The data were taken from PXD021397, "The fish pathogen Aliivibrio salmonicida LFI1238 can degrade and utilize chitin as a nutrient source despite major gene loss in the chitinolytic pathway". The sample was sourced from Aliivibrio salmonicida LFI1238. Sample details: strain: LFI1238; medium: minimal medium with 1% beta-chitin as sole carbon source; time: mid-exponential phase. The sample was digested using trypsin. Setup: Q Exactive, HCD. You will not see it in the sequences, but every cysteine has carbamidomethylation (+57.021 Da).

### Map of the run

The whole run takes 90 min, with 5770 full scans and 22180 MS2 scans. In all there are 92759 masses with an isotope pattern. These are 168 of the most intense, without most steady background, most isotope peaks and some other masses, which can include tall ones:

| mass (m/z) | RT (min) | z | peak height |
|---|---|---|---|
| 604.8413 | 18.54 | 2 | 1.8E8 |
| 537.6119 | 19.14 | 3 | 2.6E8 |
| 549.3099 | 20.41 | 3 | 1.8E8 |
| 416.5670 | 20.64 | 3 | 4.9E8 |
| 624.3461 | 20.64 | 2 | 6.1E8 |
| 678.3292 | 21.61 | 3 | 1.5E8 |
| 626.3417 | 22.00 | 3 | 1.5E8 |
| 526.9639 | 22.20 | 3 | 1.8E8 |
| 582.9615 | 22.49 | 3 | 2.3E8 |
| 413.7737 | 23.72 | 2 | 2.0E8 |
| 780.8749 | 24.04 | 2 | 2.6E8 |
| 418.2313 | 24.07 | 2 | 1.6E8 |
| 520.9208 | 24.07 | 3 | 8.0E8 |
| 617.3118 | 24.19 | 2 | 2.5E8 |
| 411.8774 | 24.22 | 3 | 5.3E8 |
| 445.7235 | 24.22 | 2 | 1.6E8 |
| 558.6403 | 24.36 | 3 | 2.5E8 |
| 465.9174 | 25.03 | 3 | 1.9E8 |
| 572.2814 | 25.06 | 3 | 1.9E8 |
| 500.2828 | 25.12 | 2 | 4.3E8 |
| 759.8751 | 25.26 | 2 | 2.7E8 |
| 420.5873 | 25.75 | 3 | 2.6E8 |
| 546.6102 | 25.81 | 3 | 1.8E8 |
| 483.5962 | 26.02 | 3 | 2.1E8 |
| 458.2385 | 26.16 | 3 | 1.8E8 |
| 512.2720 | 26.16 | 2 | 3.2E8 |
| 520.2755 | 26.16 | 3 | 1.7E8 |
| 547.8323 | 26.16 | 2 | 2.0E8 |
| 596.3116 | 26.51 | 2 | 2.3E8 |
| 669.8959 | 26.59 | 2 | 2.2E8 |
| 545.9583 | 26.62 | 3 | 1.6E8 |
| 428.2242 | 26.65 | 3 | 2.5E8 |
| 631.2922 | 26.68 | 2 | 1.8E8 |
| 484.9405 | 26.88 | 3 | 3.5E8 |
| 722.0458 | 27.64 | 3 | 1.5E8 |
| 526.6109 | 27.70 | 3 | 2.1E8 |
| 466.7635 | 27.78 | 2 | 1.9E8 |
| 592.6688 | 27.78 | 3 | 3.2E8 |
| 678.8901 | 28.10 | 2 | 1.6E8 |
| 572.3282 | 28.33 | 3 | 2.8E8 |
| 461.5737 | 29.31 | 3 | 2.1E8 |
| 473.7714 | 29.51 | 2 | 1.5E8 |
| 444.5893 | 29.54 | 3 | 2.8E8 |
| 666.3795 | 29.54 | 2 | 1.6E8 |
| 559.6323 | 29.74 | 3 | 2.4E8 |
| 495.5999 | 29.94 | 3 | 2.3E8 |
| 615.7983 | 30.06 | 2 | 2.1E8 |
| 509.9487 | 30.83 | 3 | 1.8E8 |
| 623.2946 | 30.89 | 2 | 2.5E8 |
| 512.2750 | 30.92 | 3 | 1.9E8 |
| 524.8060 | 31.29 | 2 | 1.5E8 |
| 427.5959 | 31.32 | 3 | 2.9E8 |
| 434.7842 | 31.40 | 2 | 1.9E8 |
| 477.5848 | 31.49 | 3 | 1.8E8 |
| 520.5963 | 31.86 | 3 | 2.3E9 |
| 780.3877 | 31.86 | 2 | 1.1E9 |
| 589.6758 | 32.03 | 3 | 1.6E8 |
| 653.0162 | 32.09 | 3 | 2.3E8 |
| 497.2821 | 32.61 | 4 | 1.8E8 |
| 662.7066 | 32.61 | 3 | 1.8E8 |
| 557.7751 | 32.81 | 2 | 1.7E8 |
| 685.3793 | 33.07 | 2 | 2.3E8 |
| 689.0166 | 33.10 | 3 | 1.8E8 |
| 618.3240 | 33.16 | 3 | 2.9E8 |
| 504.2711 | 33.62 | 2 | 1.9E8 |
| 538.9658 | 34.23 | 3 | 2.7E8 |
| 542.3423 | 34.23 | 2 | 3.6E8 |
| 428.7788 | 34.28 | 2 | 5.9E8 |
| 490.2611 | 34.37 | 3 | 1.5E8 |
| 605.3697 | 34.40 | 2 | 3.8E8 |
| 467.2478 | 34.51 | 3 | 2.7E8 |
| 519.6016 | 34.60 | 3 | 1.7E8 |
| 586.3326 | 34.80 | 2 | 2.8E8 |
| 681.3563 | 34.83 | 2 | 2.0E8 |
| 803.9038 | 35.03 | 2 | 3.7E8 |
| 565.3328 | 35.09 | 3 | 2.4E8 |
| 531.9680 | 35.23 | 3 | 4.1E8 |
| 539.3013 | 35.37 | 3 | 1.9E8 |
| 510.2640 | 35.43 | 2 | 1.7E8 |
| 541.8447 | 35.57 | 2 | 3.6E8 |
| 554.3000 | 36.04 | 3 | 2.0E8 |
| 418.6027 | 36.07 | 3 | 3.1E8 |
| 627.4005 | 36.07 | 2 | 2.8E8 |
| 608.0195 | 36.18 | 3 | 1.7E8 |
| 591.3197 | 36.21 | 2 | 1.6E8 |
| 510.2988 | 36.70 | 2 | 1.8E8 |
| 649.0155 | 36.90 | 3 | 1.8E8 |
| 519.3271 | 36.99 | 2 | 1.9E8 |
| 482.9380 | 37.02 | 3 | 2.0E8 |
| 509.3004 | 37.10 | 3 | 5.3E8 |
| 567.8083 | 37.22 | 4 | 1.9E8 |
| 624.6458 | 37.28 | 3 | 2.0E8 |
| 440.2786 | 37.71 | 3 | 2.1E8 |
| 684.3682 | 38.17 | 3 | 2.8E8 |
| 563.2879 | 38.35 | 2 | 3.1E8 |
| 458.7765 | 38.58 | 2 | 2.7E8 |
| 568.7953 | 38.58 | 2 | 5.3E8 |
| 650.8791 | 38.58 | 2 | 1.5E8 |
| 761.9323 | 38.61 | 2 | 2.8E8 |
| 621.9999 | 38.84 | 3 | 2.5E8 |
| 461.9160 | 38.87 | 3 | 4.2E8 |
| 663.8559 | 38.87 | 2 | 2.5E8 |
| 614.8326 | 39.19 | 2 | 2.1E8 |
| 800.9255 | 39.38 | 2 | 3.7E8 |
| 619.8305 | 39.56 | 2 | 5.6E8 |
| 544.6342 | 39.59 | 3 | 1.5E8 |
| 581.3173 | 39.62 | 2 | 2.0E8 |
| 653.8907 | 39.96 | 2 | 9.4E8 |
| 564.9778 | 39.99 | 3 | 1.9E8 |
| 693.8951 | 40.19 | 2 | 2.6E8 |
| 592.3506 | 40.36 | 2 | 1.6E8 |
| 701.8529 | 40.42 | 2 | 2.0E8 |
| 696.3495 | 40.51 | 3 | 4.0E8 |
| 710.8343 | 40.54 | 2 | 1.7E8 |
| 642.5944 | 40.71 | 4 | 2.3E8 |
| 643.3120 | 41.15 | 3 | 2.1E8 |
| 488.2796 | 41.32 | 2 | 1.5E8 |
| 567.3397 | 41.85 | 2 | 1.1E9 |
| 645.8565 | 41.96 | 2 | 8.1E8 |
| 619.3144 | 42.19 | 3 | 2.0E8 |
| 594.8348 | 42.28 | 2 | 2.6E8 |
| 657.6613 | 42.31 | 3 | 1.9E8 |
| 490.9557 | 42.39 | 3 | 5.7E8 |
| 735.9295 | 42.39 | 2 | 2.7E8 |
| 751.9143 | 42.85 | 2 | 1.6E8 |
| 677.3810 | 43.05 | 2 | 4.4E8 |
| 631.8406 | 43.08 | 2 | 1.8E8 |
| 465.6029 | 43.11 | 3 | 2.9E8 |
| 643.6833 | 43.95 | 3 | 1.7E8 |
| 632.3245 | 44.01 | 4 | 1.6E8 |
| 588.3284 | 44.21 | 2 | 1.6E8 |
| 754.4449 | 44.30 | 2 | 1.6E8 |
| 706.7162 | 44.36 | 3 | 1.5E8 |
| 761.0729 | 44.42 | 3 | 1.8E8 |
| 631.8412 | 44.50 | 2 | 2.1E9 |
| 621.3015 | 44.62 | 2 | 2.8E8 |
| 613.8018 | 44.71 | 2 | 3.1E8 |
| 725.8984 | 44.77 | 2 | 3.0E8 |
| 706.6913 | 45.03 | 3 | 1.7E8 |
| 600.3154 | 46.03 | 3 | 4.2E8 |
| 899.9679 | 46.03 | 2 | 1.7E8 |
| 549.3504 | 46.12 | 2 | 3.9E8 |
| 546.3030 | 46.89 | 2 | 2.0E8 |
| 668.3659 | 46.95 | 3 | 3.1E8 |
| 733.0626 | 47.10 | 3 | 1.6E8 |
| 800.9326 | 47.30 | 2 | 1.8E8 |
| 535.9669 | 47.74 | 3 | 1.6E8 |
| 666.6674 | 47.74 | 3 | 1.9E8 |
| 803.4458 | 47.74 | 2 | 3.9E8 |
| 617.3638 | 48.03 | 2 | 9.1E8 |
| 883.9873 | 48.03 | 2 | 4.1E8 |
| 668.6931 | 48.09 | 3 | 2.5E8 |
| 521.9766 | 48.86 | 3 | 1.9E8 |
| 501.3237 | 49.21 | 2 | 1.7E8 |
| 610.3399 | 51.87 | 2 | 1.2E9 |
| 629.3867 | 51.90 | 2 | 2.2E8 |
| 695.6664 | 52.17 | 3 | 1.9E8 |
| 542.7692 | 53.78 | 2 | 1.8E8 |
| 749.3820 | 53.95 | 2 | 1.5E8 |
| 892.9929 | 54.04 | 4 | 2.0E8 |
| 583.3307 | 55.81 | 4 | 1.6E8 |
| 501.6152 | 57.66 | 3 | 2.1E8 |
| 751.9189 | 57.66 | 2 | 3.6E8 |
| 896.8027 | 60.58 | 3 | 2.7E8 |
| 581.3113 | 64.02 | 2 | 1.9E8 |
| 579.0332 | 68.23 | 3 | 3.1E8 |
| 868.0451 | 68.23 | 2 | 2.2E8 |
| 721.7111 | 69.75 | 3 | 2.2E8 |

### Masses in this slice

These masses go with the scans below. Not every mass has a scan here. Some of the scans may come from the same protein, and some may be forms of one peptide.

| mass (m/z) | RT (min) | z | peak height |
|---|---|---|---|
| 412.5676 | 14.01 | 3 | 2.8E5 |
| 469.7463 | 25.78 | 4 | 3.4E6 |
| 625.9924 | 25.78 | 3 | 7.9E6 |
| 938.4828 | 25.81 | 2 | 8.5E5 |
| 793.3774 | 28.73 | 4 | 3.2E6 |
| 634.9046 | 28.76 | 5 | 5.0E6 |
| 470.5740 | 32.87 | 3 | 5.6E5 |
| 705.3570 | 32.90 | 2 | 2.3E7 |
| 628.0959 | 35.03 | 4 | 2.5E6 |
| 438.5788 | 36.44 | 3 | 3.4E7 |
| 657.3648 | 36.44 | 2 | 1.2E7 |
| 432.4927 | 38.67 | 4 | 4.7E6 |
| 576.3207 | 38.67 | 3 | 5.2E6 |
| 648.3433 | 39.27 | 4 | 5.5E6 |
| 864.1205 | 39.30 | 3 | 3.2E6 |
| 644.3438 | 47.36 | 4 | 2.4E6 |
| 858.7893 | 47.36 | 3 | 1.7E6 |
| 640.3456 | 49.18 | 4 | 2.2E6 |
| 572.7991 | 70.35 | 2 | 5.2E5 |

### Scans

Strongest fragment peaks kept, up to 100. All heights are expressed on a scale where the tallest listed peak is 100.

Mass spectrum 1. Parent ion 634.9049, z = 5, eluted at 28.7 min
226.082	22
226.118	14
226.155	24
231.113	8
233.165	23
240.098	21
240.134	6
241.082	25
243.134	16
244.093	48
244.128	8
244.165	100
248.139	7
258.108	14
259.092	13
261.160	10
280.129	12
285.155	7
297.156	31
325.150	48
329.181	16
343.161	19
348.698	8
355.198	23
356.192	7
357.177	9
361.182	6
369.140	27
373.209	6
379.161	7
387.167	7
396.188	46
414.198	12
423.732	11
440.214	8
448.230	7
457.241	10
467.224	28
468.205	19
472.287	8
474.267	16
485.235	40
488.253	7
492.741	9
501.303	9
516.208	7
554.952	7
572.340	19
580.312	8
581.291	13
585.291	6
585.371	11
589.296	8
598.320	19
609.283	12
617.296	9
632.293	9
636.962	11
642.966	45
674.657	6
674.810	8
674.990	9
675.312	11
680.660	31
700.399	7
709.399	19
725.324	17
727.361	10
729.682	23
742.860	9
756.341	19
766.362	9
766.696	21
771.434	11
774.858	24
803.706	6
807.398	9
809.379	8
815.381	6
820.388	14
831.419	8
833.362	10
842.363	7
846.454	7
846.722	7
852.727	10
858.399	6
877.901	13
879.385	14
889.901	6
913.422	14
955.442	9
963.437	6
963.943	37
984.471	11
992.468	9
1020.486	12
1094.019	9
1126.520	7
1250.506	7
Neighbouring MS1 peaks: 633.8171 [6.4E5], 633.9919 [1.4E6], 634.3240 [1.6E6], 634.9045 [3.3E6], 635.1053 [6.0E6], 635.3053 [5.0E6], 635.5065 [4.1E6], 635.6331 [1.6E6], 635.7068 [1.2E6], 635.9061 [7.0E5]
Peak annotations: y2 +PK 244.165, y3 +E 373.209, y4 +K 501.303, y5 +A 572.340, y6 +H 709.399, y7 +H 846.454, y7^2 423.732, y8^2 +E 488.253, y10^2 +EE 617.296, y11^2 +D 674.810, y12^2 +Y 756.341, y13^2 +K 820.388, y14^2 +D 877.901, y15^2 +A 913.422, y15^3 609.283, y16^2 +T 963.943, y16^3 642.966, y17^2 +L 1020.486, y17^3 680.660, y18^2 +F 1094.019, y18^3 729.682, y20^3 +EQ 815.381, y21^3 +E 858.399, b2 +EN 244.093, b3 +V 343.161, b4 +A 414.198, b5 +A 485.235, b6 +I 598.320, b7 +E 727.361, b9 +EQ 984.471, y2-H2O 226.155, y3-H2O 355.198, b2-H2O 226.082, b3-H2O 325.150, b4-H2O 396.188, b5-H2O 467.224, b5-NH3 468.205, b6-H2O 580.312, b6-NH3 581.291, a5 457.241, internal-FL-CO 233.165, internal-EQ-H2O 240.098, internal-EE-H2O 241.082, internal-IE 243.134, internal-DK 244.128, internal-EQ 258.108, internal-EE 259.092, internal-FL 261.160, internal-NVA 285.155, internal-AKE 329.181, internal-NVAA 356.192, y11^2 iso1 675.312
Best match: ENVAAIEEQFLTADKYDEEEHHAKEPK
Certainty: 99%
From: Transcription antitermination protein NusB (nusB, B6EIA0)

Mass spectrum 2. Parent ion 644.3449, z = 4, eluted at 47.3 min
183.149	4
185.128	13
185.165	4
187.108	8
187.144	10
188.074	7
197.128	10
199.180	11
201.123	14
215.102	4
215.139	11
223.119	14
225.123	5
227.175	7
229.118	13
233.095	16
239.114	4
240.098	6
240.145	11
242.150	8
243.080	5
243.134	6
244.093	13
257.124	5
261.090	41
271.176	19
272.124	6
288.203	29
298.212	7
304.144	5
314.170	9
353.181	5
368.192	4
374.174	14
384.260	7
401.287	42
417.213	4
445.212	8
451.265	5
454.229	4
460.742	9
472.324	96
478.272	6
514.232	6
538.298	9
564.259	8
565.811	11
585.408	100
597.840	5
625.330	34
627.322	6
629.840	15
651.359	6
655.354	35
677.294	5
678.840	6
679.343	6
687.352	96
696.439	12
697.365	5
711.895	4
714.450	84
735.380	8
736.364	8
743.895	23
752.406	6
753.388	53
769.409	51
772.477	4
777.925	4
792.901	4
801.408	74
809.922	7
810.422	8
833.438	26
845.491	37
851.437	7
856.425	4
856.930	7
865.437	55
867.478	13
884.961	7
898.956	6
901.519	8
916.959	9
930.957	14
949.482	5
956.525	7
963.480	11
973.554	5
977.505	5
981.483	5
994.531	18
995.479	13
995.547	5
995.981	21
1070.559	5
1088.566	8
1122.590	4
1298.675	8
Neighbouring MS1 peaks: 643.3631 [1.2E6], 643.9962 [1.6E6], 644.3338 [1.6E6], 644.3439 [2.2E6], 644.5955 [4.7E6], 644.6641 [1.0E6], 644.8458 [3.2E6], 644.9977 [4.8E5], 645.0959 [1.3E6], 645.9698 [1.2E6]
Peak annotations: y2 +LR 288.203, y3 +L 401.287, y4 +A 472.324, y5 +L 585.408, y6 +E 714.450, y7 +M 845.491, y8 +Q 973.554, b2 +M(+15.99)R 304.144, b4 +PY 564.259, b7^2 +LSR 460.742, b9^2 +PL 565.811, b10^2 +Q 629.840, b11^2 +D 687.352, b12^2 +L 743.895, b13^2 +D 801.408, b14^2 +Q 865.437, b15^2 +M 930.957, b16^2 +E 995.479, y2-NH3 271.176, y3-NH3 384.260, y6-H2O 696.439, y8-NH3 956.525, y8-H2O^2 478.272, y9-H2O 1070.559, y11-H2O 1298.675, b2-CH4SO 240.145, b6-NH3^2 374.174, b11-NH3^2 678.840, b12-NH3^2 735.380, b13-NH3^2 792.901, b14-H2O^2 856.425, b14-NH3^2 856.930, internal-LA 185.128, internal-LL-CO 199.180, internal-LS 201.123, internal-EL-CO 215.139, internal-EL-H2O 225.123, internal-LL 227.175, internal-DL 229.118, internal-ME-CO 233.095, internal-LQ 242.150, internal-ME-H2O 243.080, internal-EL 243.134, internal-QD 244.093, internal-ME 261.090, internal-LAL 298.212, internal-ELA 314.170, internal-MELA 445.212, internal-PLQD 454.229, b11-NH3^2 iso1 679.343, b16^2 iso1 995.981
Best match: M(+15.99)RPYLSRPLQDLDQMELALLR
Certainty: 99%
From: Transcription antitermination protein NusB (nusB, B6EIA0)

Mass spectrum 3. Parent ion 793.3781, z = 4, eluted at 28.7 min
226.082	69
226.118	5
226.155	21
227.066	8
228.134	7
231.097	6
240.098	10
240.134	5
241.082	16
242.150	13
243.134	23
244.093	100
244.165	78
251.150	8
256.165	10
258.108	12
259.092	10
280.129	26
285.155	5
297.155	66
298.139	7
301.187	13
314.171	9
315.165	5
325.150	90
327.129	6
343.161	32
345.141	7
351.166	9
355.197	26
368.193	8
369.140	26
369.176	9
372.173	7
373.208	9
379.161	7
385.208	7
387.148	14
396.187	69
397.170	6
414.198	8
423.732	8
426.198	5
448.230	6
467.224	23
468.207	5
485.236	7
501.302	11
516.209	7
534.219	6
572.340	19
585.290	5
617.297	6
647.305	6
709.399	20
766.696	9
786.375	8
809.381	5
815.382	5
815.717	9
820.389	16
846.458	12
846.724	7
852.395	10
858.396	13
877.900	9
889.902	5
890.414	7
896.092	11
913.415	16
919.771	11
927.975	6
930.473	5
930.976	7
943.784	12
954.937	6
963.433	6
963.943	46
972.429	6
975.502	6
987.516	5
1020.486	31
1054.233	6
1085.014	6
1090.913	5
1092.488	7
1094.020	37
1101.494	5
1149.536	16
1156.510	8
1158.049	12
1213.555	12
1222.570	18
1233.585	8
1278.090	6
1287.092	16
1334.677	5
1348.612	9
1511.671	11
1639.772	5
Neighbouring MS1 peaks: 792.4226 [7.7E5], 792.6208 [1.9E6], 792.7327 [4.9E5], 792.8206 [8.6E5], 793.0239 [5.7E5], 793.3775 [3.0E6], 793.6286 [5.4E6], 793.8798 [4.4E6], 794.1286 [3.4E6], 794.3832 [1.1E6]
Same neutral mass as scan 1, at another charge and at about the same time. The peaks in common include scan 1's y13^2, y14^2, y15^2, y16^2, y17^2, y18^2, y20^3 and y21^3.
Peak annotations: y2 +PK 244.165, y3 +E 373.208, y4 +K 501.302, y5 +A 572.340, y6 +H 709.399, y7 +H 846.458, y7^2 423.732, y8 +E 975.502, y10 +EE 1233.585, y10^2 617.297, y11 +D 1348.612, y12 +Y 1511.671, y13 +K 1639.772, y13^2 820.389, y14^2 +D 877.900, y15^2 +A 913.415, y16^2 +T 963.943, y17^2 +L 1020.486, y18^2 +F 1094.020, y19^2 +Q 1158.049, y20^2 +E 1222.570, y20^3 815.382, y21^2 +E 1287.092, y21^3 858.396, y22^3 +I 896.092, y23^3 +A 919.771, b2 +EN 244.093, b3 +V 343.161, b4 +A 414.198, b5 +A 485.236, y2-H2O 226.155, y3-H2O 355.197, y4-H2O^2 242.150, y16-H2O^2 954.937, y18-H2O^2 1085.014, y19-NH3^2 1149.536, y20-H2O^2 1213.555, y21-H2O^2 1278.090, b2-H2O 226.082, b2-NH3 227.066, b3-H2O 325.150, b4-H2O 396.187, b4-NH3 397.170, b5-H2O 467.224, b5-NH3 468.207, a3 315.165, internal-EE-CO 231.097, internal-EQ-H2O 240.098, internal-EE-H2O 241.082, internal-IE 243.134, internal-AAI 256.165, internal-EQ 258.108, internal-EE 259.092, internal-NVA 285.155, internal-AIE 314.171, internal-EEQ-H2O 369.140, internal-IEE 372.173, internal-AAIE 385.208, internal-EEQ 387.148, internal-EEQF 534.219, y20^3 iso1 815.717
Best match: ENVAAIEEQFLTADKYDEEEHHAKEPK
Certainty: 99%
From: Transcription antitermination protein NusB (nusB, B6EIA0)

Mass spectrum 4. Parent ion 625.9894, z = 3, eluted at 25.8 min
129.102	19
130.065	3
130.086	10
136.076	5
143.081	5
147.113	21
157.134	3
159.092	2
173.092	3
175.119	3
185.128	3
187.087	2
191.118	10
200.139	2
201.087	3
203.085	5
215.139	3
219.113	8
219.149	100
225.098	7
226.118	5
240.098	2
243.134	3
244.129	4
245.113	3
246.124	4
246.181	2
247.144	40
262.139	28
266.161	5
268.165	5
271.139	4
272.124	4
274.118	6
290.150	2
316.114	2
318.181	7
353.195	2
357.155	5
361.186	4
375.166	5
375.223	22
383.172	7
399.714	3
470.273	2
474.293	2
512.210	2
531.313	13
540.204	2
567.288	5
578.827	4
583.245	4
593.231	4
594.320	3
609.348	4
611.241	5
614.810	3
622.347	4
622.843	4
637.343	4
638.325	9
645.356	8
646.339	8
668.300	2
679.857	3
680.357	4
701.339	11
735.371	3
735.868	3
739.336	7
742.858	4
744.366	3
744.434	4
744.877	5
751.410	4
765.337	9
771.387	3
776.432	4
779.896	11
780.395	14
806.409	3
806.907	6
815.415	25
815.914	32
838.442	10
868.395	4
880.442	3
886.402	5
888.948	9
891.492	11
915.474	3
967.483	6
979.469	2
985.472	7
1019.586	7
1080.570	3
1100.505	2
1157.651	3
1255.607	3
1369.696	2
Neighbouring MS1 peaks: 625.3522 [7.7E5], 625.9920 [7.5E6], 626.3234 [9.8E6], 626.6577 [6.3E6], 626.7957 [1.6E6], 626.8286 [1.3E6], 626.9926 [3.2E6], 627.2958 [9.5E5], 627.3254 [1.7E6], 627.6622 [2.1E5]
Peak annotations: y1 +K 147.113, y2 +D 262.139, y3 +L 375.223, y4 +V 474.293, y5 +G 531.313, y5^2 266.161, y6 +N 645.356, y8 +FV 891.492, y9 +K 1019.586, y10^2 +H 578.827, y11^2 +S 622.347, y12^2 +D 679.857, y14^2 +AE 779.896, y15^2 +A 815.415, y16^2 +F 888.948, b2 +VF 247.144, b3 +A 318.181, b9 985.472, y1-H2O 129.102, y1-NH3 130.086, y2-H2O 244.129, y2-NH3 245.113, y13-H2O^2 735.371, y13-NH3^2 735.868, y14-NH3^2 771.387, y15-H2O^2 806.409, y15-NH3^2 806.907, y16-NH3^2 880.442, b14-NH3^2 742.858, a2 219.149, internal-AA 143.081, internal-FA-CO 191.118, internal-AE 201.087, internal-FA 219.113, internal-SH 225.098, internal-VNG 271.139, internal-AAE 272.124, internal-FAA 290.150, internal-AED 316.114, internal-SHK 353.195, internal-FVN 361.186, y11^2 iso1 622.843, y12^2 iso1 680.357, y14^2 iso1 780.395, y15^2 iso1 815.914
Best match: VFAAEDSHKFVNGVLDK
Certainty: 99%
From: Transcription antitermination protein NusB (nusB, B6EIA0)
Likely also present: ATLESIAYQTR (2+), giving b2 173.092, y1 175.119, y4 567.288, y5 638.325, y6 751.410, y7 838.442, y8 967.483, y9 1080.570

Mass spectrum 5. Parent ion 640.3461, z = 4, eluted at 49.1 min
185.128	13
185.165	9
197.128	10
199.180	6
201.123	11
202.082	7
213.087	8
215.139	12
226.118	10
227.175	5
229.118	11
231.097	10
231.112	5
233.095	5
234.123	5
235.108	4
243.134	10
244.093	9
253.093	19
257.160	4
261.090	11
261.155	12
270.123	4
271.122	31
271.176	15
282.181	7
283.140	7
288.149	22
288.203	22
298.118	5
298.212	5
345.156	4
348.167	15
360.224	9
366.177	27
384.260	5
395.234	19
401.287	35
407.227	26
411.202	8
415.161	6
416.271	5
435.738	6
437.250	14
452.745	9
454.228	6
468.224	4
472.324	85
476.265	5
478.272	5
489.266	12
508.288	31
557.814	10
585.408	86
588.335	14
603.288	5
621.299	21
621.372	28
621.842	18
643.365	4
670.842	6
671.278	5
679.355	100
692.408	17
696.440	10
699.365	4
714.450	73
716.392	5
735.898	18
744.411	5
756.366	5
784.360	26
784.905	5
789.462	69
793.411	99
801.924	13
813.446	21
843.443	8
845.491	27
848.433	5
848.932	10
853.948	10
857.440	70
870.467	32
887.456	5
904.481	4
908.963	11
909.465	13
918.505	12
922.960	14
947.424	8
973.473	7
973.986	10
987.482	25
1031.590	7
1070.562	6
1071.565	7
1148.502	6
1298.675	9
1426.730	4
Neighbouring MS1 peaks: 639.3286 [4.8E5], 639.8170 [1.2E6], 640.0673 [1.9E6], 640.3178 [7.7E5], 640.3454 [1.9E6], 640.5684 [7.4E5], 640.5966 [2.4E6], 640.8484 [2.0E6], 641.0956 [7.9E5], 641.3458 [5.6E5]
Against scan 2, this peptide measures about 16.00 Da lighter. Shared peaks include scan 2's y2, y3, y4, y5, y6 and y7. Shifted by that mass, divided by the ion's charge: that scan's b2 to 288.149, b7^2 to 452.745, b9^2 to 557.814, b10^2 to 621.842, b11^2 to 679.355.
Peak annotations: y2 +LR 288.203, y3 +L 401.287, y4 +A 472.324, y5 +L 585.408, y6 +E 714.450, y7 +M 845.491, b2 +MR 288.149, b7 904.481, b7^2 452.745, b9^2 +PL 557.814, b10^2 +Q 621.842, b11^2 +D 679.355, b12^2 +L 735.898, b13^2 +D 793.411, b14^2 +Q 857.440, b15^2 +M 922.960, b16^2 +E 987.482, y2-NH3 271.176, y3-NH3 384.260, y6-H2O 696.440, y8-H2O^2 478.272, y9-H2O 1070.562, y11-H2O 1298.675, y12-H2O 1426.730, b2-NH3 271.122, b6-NH3^2 366.177, b7-NH3 887.456, b11-NH3^2 670.842, b13-NH3^2 784.905, b14-H2O^2 848.433, b14-NH3^2 848.932, internal-LA 185.128, internal-LL-CO 199.180, internal-LS 201.123, internal-EL-CO 215.139, internal-LL 227.175, internal-DL 229.118, internal-ME-CO 233.095, internal-EL 243.134, internal-QD 244.093, internal-ME 261.090, internal-LAL 298.212, internal-PLQD 454.228, y9-H2O iso1 1071.565
Best match: MRPYLSRPLQDLDQMELALLR
Certainty: 99%
From: Transcription antitermination protein NusB (nusB, B6EIA0)

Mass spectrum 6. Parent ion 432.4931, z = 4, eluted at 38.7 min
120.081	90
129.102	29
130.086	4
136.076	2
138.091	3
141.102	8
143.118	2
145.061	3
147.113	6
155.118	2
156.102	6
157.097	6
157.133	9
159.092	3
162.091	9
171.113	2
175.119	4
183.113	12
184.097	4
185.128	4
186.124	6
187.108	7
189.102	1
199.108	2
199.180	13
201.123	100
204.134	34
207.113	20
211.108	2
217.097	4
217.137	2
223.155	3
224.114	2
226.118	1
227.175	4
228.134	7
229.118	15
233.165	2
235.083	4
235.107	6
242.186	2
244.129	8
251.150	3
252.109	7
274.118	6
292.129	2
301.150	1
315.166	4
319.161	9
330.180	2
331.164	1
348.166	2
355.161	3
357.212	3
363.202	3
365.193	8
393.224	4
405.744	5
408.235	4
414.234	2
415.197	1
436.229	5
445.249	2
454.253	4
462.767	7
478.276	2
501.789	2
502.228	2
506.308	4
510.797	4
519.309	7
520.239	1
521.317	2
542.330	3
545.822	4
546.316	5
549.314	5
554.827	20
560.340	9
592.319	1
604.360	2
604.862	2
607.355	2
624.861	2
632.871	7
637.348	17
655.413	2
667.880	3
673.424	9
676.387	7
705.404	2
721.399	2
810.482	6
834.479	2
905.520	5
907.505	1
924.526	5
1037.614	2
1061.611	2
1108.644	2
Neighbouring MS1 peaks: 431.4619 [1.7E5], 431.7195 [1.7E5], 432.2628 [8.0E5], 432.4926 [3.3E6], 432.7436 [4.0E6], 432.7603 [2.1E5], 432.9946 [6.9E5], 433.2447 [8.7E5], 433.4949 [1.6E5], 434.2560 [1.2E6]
Peak annotations: y1 +K 147.113, y2 +G 204.134, y3 +D 319.161, y5 +KL 560.340, y6 +I 673.424, y7 +H 810.482, y7^2 405.744, y8 +N 924.526, y8^2 462.767, y9 +L 1037.614, y9^2 519.309, y10 +A 1108.644, y10^2 554.827, y11^2 +V 604.360, y12^2 +G 632.871, y13^2 +S 676.387, b2 +DL 229.118, b5 +FSG 520.239, y1-H2O 129.102, y1-NH3 130.086, y2-H2O 186.124, y2-NH3 187.108, y3-H2O 301.150, y4-H2O 414.234, y5-H2O 542.330, y6-H2O 655.413, y8-NH3 907.505, y8-NH3^2 454.253, y9-NH3^2 510.797, y10-H2O^2 545.822, y10-NH3^2 546.316, y13-NH3^2 667.880, b2-H2O 211.108, b5-H2O 502.228, a2 201.123, internal-VA-CO 143.118, internal-SG 145.061, internal-GV 157.097, internal-AL-CO 157.133, internal-VA 171.113, internal-AL 185.128, internal-FS-CO 207.113, internal-FS-H2O 217.097, internal-HI-CO 223.155, internal-NH-CO 224.114, internal-SGV-H2O 226.118, internal-LN 228.134, internal-FS 235.107, internal-IK 242.186, internal-SGV 244.129, internal-HI 251.150, internal-NH 252.109, internal-FSG-H2O 274.118, internal-FSG 292.129, internal-SGVA 315.166, internal-KLD 357.212, internal-LNH 365.193, internal-ALNH 436.229, internal-LNHI 478.276, imm(F) 120.081, y11^2 iso1 604.862
Best match: DLFSGVALNHIKLDGK
Certainty: 99%
From: Transcription antitermination protein NusB (nusB, B6EIA0)

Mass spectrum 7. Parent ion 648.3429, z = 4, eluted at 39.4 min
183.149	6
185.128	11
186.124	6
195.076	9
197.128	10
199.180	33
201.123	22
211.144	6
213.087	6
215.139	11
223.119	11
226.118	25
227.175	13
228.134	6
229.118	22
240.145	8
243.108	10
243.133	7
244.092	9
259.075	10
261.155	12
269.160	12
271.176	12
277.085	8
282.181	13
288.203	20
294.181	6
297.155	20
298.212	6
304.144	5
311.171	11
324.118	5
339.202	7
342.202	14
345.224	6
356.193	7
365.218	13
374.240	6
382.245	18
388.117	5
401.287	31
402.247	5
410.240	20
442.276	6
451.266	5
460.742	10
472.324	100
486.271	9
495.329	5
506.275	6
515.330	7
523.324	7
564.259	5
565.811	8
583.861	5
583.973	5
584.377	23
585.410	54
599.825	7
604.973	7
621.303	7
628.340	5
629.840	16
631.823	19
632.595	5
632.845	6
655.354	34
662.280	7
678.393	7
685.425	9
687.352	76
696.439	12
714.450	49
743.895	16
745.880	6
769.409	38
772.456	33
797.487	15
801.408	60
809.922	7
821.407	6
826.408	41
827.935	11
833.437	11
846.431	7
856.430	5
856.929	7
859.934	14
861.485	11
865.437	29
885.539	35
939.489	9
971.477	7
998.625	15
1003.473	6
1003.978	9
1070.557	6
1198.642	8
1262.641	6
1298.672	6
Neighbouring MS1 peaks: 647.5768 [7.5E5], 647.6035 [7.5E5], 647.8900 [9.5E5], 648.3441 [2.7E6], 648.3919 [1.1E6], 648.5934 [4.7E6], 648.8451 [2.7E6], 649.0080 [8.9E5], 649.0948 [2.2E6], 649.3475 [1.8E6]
Against scan 2, the neutral mass is about 15.99 Da heavier. Recurring here: scan 2's b12^2, b13^2, b14^2, y2, y3, y4, y5 and y6. Moved by the same mass, divided by the ion's charge: scan 2's b16^2 to 1003.473, y7 to 861.485.
Peak annotations: y2 +LR 288.203, y3 +L 401.287, y4 +A 472.324, y5 +L 585.410, y6 +E 714.450, y7 +M(+15.99) 861.485, b2 +M(+15.99)R 304.144, b4 +PY 564.259, b7^2 +LSR 460.742, b9^2 +PL 565.811, b10^2 +Q 629.840, b11^2 +D 687.352, b12^2 +L 743.895, b13^2 +D 801.408, b14^2 +Q 865.437, b16^2 +M(+15.99)E 1003.473, y2-NH3 271.176, y6-H2O 696.439, y7-CH4SO 797.487, y8-H2O^2 486.271, b2-CH4SO 240.145, b14-H2O^2 856.430, b14-NH3^2 856.929, internal-LAL 298.212, internal-PLQ 339.202, b16^2 iso1 1003.978
Best match: M(+15.99)RPYLSRPLQDLDQM(+15.99)ELALLR
Certainty: 99%
From: Transcription antitermination protein NusB (nusB, B6EIA0)

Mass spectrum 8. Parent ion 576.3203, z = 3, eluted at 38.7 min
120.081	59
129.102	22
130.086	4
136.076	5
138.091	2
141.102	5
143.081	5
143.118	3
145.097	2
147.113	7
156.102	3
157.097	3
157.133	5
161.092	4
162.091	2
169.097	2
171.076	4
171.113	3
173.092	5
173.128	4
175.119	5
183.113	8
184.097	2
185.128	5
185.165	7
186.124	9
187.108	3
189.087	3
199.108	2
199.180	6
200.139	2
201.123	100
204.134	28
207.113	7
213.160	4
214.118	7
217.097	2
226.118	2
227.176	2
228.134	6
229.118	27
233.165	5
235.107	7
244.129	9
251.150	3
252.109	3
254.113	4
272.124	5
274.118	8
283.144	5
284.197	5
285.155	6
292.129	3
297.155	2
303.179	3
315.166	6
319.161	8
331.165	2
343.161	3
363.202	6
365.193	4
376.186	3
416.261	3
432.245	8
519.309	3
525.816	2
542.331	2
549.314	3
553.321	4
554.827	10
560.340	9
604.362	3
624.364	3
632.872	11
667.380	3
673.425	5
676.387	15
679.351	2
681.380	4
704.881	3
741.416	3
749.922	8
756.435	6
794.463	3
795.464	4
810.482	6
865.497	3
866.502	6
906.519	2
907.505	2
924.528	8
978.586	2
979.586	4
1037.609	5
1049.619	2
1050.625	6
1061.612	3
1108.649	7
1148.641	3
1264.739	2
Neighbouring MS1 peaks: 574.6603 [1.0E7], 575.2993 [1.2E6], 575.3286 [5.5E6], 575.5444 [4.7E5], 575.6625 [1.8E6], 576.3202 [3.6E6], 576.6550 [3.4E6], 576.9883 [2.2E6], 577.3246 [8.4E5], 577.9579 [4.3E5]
Same neutral mass as scan 6, in a different charge state and at about the same time. Shared peaks include that scan's y8, y9, y9^2, y10, y10^2, y11^2, y12^2 and y13^2.
Peak annotations: y1 +K 147.113, y2 +G 204.134, y3 +D 319.161, y4 +L 432.245, y5 +K 560.340, y6 +I 673.425, y7 +H 810.482, y8 +N 924.528, y9 +L 1037.609, y9^2 519.309, y10 +A 1108.649, y10^2 554.827, y11^2 +V 604.362, y12 +G 1264.739, y12^2 632.872, y13^2 +S 676.387, y14^2 +F 749.922, b2 +DL 229.118, b3 +F 376.186, y1-H2O 129.102, y1-NH3 130.086, y2-H2O 186.124, y2-NH3 187.108, y5-H2O 542.331, y8-H2O 906.519, y8-NH3 907.505, y12-NH3^2 624.364, y13-H2O^2 667.380, y14-NH3^2 741.416, a2 201.123, internal-VA-CO 143.118, internal-GV 157.097, internal-AL-CO 157.133, internal-VA 171.113, internal-AL 185.128, internal-LN-CO 200.139, internal-FS-CO 207.113, internal-FS-H2O 217.097, internal-SGV-H2O 226.118, internal-LN 228.134, internal-FS 235.107, internal-SGV 244.129, internal-HI 251.150, internal-NH 252.109, internal-FSG-H2O 274.118, internal-VAL 284.197, internal-FSG 292.129, internal-SGVA 315.166, internal-LNH 365.193, imm(F) 120.081
Best match: DLFSGVALNHIKLDGK
Certainty: 99%
From: Transcription antitermination protein NusB (nusB, B6EIA0)

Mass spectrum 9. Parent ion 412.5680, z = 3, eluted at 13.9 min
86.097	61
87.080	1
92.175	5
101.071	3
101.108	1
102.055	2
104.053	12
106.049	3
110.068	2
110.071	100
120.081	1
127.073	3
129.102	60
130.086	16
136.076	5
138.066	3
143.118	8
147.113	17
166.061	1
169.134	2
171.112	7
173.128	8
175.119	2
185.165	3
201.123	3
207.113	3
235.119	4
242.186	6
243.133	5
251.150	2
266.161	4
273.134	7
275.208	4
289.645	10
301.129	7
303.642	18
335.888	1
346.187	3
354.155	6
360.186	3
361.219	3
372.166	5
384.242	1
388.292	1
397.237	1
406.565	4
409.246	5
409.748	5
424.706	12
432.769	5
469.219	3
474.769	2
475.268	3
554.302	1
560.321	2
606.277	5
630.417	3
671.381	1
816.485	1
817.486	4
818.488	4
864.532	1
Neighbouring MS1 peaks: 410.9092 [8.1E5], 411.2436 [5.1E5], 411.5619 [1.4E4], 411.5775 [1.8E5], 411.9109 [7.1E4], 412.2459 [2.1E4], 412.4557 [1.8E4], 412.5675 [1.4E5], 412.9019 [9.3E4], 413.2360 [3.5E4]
Peak annotations: y1 +K 147.113, y2 +K 275.208, y3 +L 388.292, y5 +LE 630.417, y6^2 +H 384.242, y7 +P 864.532, y7^2 432.769, b2 +HY 301.129, b3 +A 372.166, b4 +P 469.219, b5 +H 606.277, b5^2 303.642, b6^2 +L 360.186, b7^2 +E 424.706, y1-H2O 129.102, y1-NH3 130.086, b3-H2O 354.155, a2 273.134, precursor-H2O^3 406.565, internal-PH 235.119, internal-LK 242.186, internal-LE 243.133, internal-HL 251.150, imm(L/I) 86.097, imm(K) 101.108, imm(E) 102.055, imm(H) 110.071, imm(Y) 136.076
Best match: HYAPHLELKK
Certainty: 99%
From: Plasmid partition protein A (VSAL_p840_40, B6ET11)

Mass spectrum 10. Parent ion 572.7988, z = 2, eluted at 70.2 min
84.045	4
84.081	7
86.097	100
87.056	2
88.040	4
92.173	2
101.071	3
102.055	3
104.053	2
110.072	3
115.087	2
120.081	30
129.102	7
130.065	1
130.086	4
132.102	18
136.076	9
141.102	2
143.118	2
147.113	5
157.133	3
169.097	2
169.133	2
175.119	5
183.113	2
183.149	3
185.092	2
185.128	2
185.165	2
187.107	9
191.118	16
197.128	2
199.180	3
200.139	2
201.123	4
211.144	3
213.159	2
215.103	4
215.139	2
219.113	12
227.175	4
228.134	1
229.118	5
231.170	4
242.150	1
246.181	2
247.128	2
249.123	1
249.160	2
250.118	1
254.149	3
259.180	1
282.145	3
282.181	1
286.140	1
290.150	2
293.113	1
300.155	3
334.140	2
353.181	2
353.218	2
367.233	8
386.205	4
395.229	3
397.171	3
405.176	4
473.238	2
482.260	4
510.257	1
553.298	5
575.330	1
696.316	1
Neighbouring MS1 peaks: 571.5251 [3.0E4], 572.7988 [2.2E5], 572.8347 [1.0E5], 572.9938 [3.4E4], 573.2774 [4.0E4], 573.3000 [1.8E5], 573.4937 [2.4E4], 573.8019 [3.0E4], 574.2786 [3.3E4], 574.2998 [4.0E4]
Peak annotations: none
Best match: unknown

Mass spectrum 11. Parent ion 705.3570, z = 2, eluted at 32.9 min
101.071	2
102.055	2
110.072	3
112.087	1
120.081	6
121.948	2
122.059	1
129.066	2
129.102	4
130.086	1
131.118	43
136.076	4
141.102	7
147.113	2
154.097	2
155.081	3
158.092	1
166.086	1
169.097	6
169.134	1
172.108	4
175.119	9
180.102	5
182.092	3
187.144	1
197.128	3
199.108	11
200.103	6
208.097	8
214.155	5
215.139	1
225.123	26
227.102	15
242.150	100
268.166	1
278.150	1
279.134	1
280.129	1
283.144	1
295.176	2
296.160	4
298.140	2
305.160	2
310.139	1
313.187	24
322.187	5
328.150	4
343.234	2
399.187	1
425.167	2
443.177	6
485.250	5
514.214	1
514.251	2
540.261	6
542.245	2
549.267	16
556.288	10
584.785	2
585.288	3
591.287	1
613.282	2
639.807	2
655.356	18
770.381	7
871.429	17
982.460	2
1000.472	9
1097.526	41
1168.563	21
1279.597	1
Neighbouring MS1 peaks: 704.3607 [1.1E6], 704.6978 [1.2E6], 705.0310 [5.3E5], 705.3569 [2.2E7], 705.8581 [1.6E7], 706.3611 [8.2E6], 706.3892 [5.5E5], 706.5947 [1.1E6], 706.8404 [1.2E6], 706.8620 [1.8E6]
Peak annotations: y1 +R 175.119, y2 +F 322.187, y3 +Y 485.250, y4 +A 556.288, y5 +V 655.356, y6 +D 770.381, y7 +T 871.429, y8 +E 1000.472, y9 +P 1097.526, y9^2 549.267, y10 +A 1168.563, y10^2 584.785, b2 +LQ 242.150, b3 +A 313.187, y1-NH3 158.092, y2-NH3 305.160, y8-H2O 982.460, y9-H2O^2 540.261, y11-NH3 1279.597, y11-H2O^2 639.807, b2-NH3 225.123, b3-H2O 295.176, b3-NH3 296.160, a2 214.155, internal-AP-CO 141.102, internal-AP 169.097, internal-QA-CO 172.108, internal-PE-CO 199.108, internal-QA 200.103, internal-PE 227.102, internal-APE-H2O 280.129, internal-APE 298.140, internal-PET-H2O 310.139, internal-PET 328.150, internal-APET 399.187, internal-PETD 443.177, internal-PETDV 542.245, internal-PETDVA 613.282, imm(Q) 101.071, imm(E) 102.055, imm(R-NH3) 112.087, imm(F) 120.081, imm(Y) 136.076, y10^2 iso1 585.288
Best match: LQAPETDVAYFR
Certainty: 99%
From: Transcription antitermination protein NusB (nusB, B6EIA0)

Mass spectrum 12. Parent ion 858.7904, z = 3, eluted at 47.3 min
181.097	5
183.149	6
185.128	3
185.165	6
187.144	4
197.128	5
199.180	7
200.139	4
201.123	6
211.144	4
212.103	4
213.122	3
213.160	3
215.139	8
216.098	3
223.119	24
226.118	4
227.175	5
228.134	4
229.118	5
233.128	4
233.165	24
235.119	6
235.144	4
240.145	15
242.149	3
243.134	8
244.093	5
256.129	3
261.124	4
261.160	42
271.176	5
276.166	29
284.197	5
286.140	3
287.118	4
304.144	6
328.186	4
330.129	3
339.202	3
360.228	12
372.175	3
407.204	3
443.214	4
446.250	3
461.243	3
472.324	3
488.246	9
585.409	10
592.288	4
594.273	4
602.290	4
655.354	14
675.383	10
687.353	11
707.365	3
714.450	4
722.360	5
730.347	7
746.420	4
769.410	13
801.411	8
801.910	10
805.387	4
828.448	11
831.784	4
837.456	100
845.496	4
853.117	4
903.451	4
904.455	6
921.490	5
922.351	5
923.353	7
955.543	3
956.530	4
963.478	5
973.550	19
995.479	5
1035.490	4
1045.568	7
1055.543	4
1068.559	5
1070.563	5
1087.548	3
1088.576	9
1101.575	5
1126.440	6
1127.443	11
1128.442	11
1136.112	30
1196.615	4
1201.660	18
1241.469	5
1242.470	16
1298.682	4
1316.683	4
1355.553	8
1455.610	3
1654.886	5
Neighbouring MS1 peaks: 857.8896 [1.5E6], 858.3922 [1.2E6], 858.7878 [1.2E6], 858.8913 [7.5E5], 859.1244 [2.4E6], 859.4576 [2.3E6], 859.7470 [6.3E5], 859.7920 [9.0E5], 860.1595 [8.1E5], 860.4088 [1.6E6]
Same neutral mass as scan 2, in a different charge state and at about the same time. The peaks in common include that scan's b11^2, b13^2, b16^2, y4, y5, y6, y7 and y8.
Peak annotations: y4 472.324, y5 +L 585.409, y6 +E 714.450, y7 +M 845.496, y8 +Q 973.550, y9 +D 1088.576, y10 +L 1201.660, y11 +D 1316.683, y14 +PLQ 1654.886, y19^2 1136.112, b2 +M(+15.99)R 304.144, b11^2 687.353, b13^2 +LD 801.411, b16^2 +QME 995.479, b18^2 +LA 1087.548, y2-NH3 271.176, y8-H2O 955.543, y8-NH3 956.530, y9-H2O 1070.563, y11-H2O 1298.682, b2-CH4SO 240.145, b2-NH3 287.118, b7-NH3 903.451, precursor-CH4SO^3 837.456, precursor-NH3^3 853.117, internal-PLQ 339.202, internal-PYLS 461.243, b13^2 iso1 801.910
Best match: M(+15.99)RPYLSRPLQDLDQMELALLR
Certainty: 99%
From: Transcription antitermination protein NusB (nusB, B6EIA0)

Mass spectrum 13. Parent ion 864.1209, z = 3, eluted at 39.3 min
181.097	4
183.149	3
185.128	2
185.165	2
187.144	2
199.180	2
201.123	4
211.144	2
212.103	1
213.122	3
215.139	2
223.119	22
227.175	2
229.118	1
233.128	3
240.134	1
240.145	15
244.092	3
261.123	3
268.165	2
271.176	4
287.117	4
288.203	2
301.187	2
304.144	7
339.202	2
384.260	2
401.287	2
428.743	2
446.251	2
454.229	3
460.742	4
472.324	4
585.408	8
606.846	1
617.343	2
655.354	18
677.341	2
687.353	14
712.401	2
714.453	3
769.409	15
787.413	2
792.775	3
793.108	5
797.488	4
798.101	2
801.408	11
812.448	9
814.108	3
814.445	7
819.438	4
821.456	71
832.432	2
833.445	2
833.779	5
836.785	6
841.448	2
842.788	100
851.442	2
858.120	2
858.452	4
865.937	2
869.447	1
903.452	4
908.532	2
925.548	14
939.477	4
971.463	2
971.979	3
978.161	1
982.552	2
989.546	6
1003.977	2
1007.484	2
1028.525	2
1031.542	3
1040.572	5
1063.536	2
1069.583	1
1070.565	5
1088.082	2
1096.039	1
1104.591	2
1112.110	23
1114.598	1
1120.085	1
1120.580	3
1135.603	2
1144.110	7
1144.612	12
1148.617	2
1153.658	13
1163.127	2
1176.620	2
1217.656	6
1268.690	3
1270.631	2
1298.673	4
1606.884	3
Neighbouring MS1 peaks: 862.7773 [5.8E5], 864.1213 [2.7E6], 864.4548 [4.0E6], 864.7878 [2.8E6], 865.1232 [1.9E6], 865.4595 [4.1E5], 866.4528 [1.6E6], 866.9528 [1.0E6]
Same neutral mass as scan 7, in a different charge state and at about the same time. Shared peaks include that scan's b7^2, b11^2, b13^2, y2, y3, y4, y5 and y6.
Peak annotations: y2 +LR 288.203, y3 +L 401.287, y4 +A 472.324, y5 +L 585.408, y6 +E 714.453, y8 +QM(+15.99) 989.546, y10 +LD 1217.656, y13^2 +LQD 787.413, y19^2 1144.110, b2 +M(+15.99)R 304.144, b5 +PYL 677.341, b7^2 +SR 460.742, b11^2 687.353, b13^2 +LD 801.408, y2-NH3 271.176, y3-NH3 384.260, y7-CH4SO 797.488, y8-CH4SO 925.548, y9-CH4SO 1040.572, y10-CH4SO 1153.658, y11-CH4SO 1268.690, y14-CH4SO 1606.884, y19-CH4SO^2 1112.110, y19-NH3^2 1135.603, b2-CH4SO 240.145, b2-NH3 287.117, b7-NH3 903.452, precursor-CH4SO^3 842.788, precursor-H2O^3 858.120, precursor-NH3^3 858.452, y19^2 iso1 1144.612
Best match: M(+15.99)RPYLSRPLQDLDQM(+15.99)ELALLR
Certainty: 99%
From: Transcription antitermination protein NusB (nusB, B6EIA0)

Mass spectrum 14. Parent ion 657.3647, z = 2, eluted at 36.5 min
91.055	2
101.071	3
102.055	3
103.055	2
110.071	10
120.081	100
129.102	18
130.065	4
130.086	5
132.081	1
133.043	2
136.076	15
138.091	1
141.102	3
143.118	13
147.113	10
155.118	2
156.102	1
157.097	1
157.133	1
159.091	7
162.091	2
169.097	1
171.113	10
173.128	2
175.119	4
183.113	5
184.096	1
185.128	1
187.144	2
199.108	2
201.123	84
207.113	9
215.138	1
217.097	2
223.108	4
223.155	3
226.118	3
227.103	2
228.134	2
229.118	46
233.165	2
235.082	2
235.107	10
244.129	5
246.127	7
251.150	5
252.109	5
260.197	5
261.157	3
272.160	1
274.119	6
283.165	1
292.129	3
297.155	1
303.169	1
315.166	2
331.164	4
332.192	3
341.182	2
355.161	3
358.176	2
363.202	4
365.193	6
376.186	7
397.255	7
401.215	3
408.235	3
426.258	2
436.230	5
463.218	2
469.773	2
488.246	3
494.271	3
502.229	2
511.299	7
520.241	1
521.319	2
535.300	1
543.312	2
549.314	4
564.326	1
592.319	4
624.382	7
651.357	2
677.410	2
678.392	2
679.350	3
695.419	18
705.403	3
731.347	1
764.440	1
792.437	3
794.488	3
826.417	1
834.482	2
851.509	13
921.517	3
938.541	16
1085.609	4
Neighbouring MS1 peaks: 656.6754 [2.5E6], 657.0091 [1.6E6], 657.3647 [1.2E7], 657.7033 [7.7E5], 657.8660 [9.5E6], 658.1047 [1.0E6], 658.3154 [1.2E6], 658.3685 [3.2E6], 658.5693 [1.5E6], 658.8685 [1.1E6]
Compared with scan 8, this peptide measures about 413.22 Da lighter. Recurring here: that scan's b2, b3 and y1. Moved by the same mass: that scan's y6 to 260.197 (y2 here), y7 to 397.255 (y3 here), y8 to 511.299 (y4 here), y9 to 624.382 (y5 here), y10 to 695.419 (y6 here).
Peak annotations: y1 +K 147.113, y2 +I 260.197, y3 +H 397.255, y4 +N 511.299, y5 +L 624.382, y6 +A 695.419, y7 +V 794.488, y8 +G 851.509, y8^2 426.258, y9 +S 938.541, y9^2 469.773, y10 +F 1085.609, y10^2 543.312, b2 +DL 229.118, b3 +F 376.186, b4 +S 463.218, b5 +G 520.241, y1-H2O 129.102, y1-NH3 130.086, y4-NH3 494.271, y6-NH3 678.392, y8-NH3 834.482, y9-NH3 921.517, b3-H2O 358.176, b5-H2O 502.229, a2 201.123, internal-VA-CO 143.118, internal-GV 157.097, internal-AL-CO 157.133, internal-VA 171.113, internal-AL 185.128, internal-FS-CO 207.113, internal-FS-H2O 217.097, internal-HI-CO 223.155, internal-SGV-H2O 226.118, internal-LN 228.134, internal-FS 235.107, internal-SGV 244.129, internal-HI 251.150, internal-NH 252.109, internal-FSG-H2O 274.119, internal-FSG 292.129, internal-SGVA 315.166, internal-LNH 365.193, internal-ALNH 436.230, imm(H) 110.071, imm(F) 120.081
Best match: DLFSGVALNHIK
Certainty: 99%
From: Transcription antitermination protein NusB (nusB, B6EIA0)

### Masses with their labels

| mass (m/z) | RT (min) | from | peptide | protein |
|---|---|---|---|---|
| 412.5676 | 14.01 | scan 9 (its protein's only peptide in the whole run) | HYAPHLELKK | Plasmid partition protein A (B6ET11) (rests on one peptide) |
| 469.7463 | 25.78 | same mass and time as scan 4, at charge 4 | VFAAEDSHKFVNGVLDK | nusB |
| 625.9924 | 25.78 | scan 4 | VFAAEDSHKFVNGVLDK | nusB |
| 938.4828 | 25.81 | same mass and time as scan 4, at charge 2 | VFAAEDSHKFVNGVLDK | nusB |
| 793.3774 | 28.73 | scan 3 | ENVAAIEEQFLTADKYDEEEHHAKEPK | nusB |
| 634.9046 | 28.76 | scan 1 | ENVAAIEEQFLTADKYDEEEHHAKEPK | nusB |
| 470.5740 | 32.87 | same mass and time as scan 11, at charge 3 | LQAPETDVAYFR | nusB |
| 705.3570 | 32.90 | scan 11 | LQAPETDVAYFR | nusB |
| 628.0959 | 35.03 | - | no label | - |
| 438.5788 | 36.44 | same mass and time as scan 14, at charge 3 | DLFSGVALNHIK | nusB |
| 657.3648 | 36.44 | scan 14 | DLFSGVALNHIK | nusB |
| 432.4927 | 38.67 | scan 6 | DLFSGVALNHIKLDGK | nusB |
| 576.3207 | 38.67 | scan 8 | DLFSGVALNHIKLDGK | nusB |
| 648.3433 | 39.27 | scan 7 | M(+15.99)RPYLSRPLQDLDQM(+15.99)ELALLR | nusB |
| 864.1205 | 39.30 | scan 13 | M(+15.99)RPYLSRPLQDLDQM(+15.99)ELALLR | nusB |
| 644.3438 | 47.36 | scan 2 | M(+15.99)RPYLSRPLQDLDQMELALLR | nusB |
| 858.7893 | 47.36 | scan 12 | M(+15.99)RPYLSRPLQDLDQMELALLR | nusB |
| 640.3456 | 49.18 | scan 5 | MRPYLSRPLQDLDQMELALLR | nusB |
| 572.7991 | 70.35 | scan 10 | no label | - |

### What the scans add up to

- Scans 1, 2, 3, 4, 5, 6, 7, 8, 11, 12, 13 and 14: 6 peptides of Transcription antitermination protein NusB (nusB, B6EIA0). These scans cover residues 29-104 and 131-147 of its 155 residues.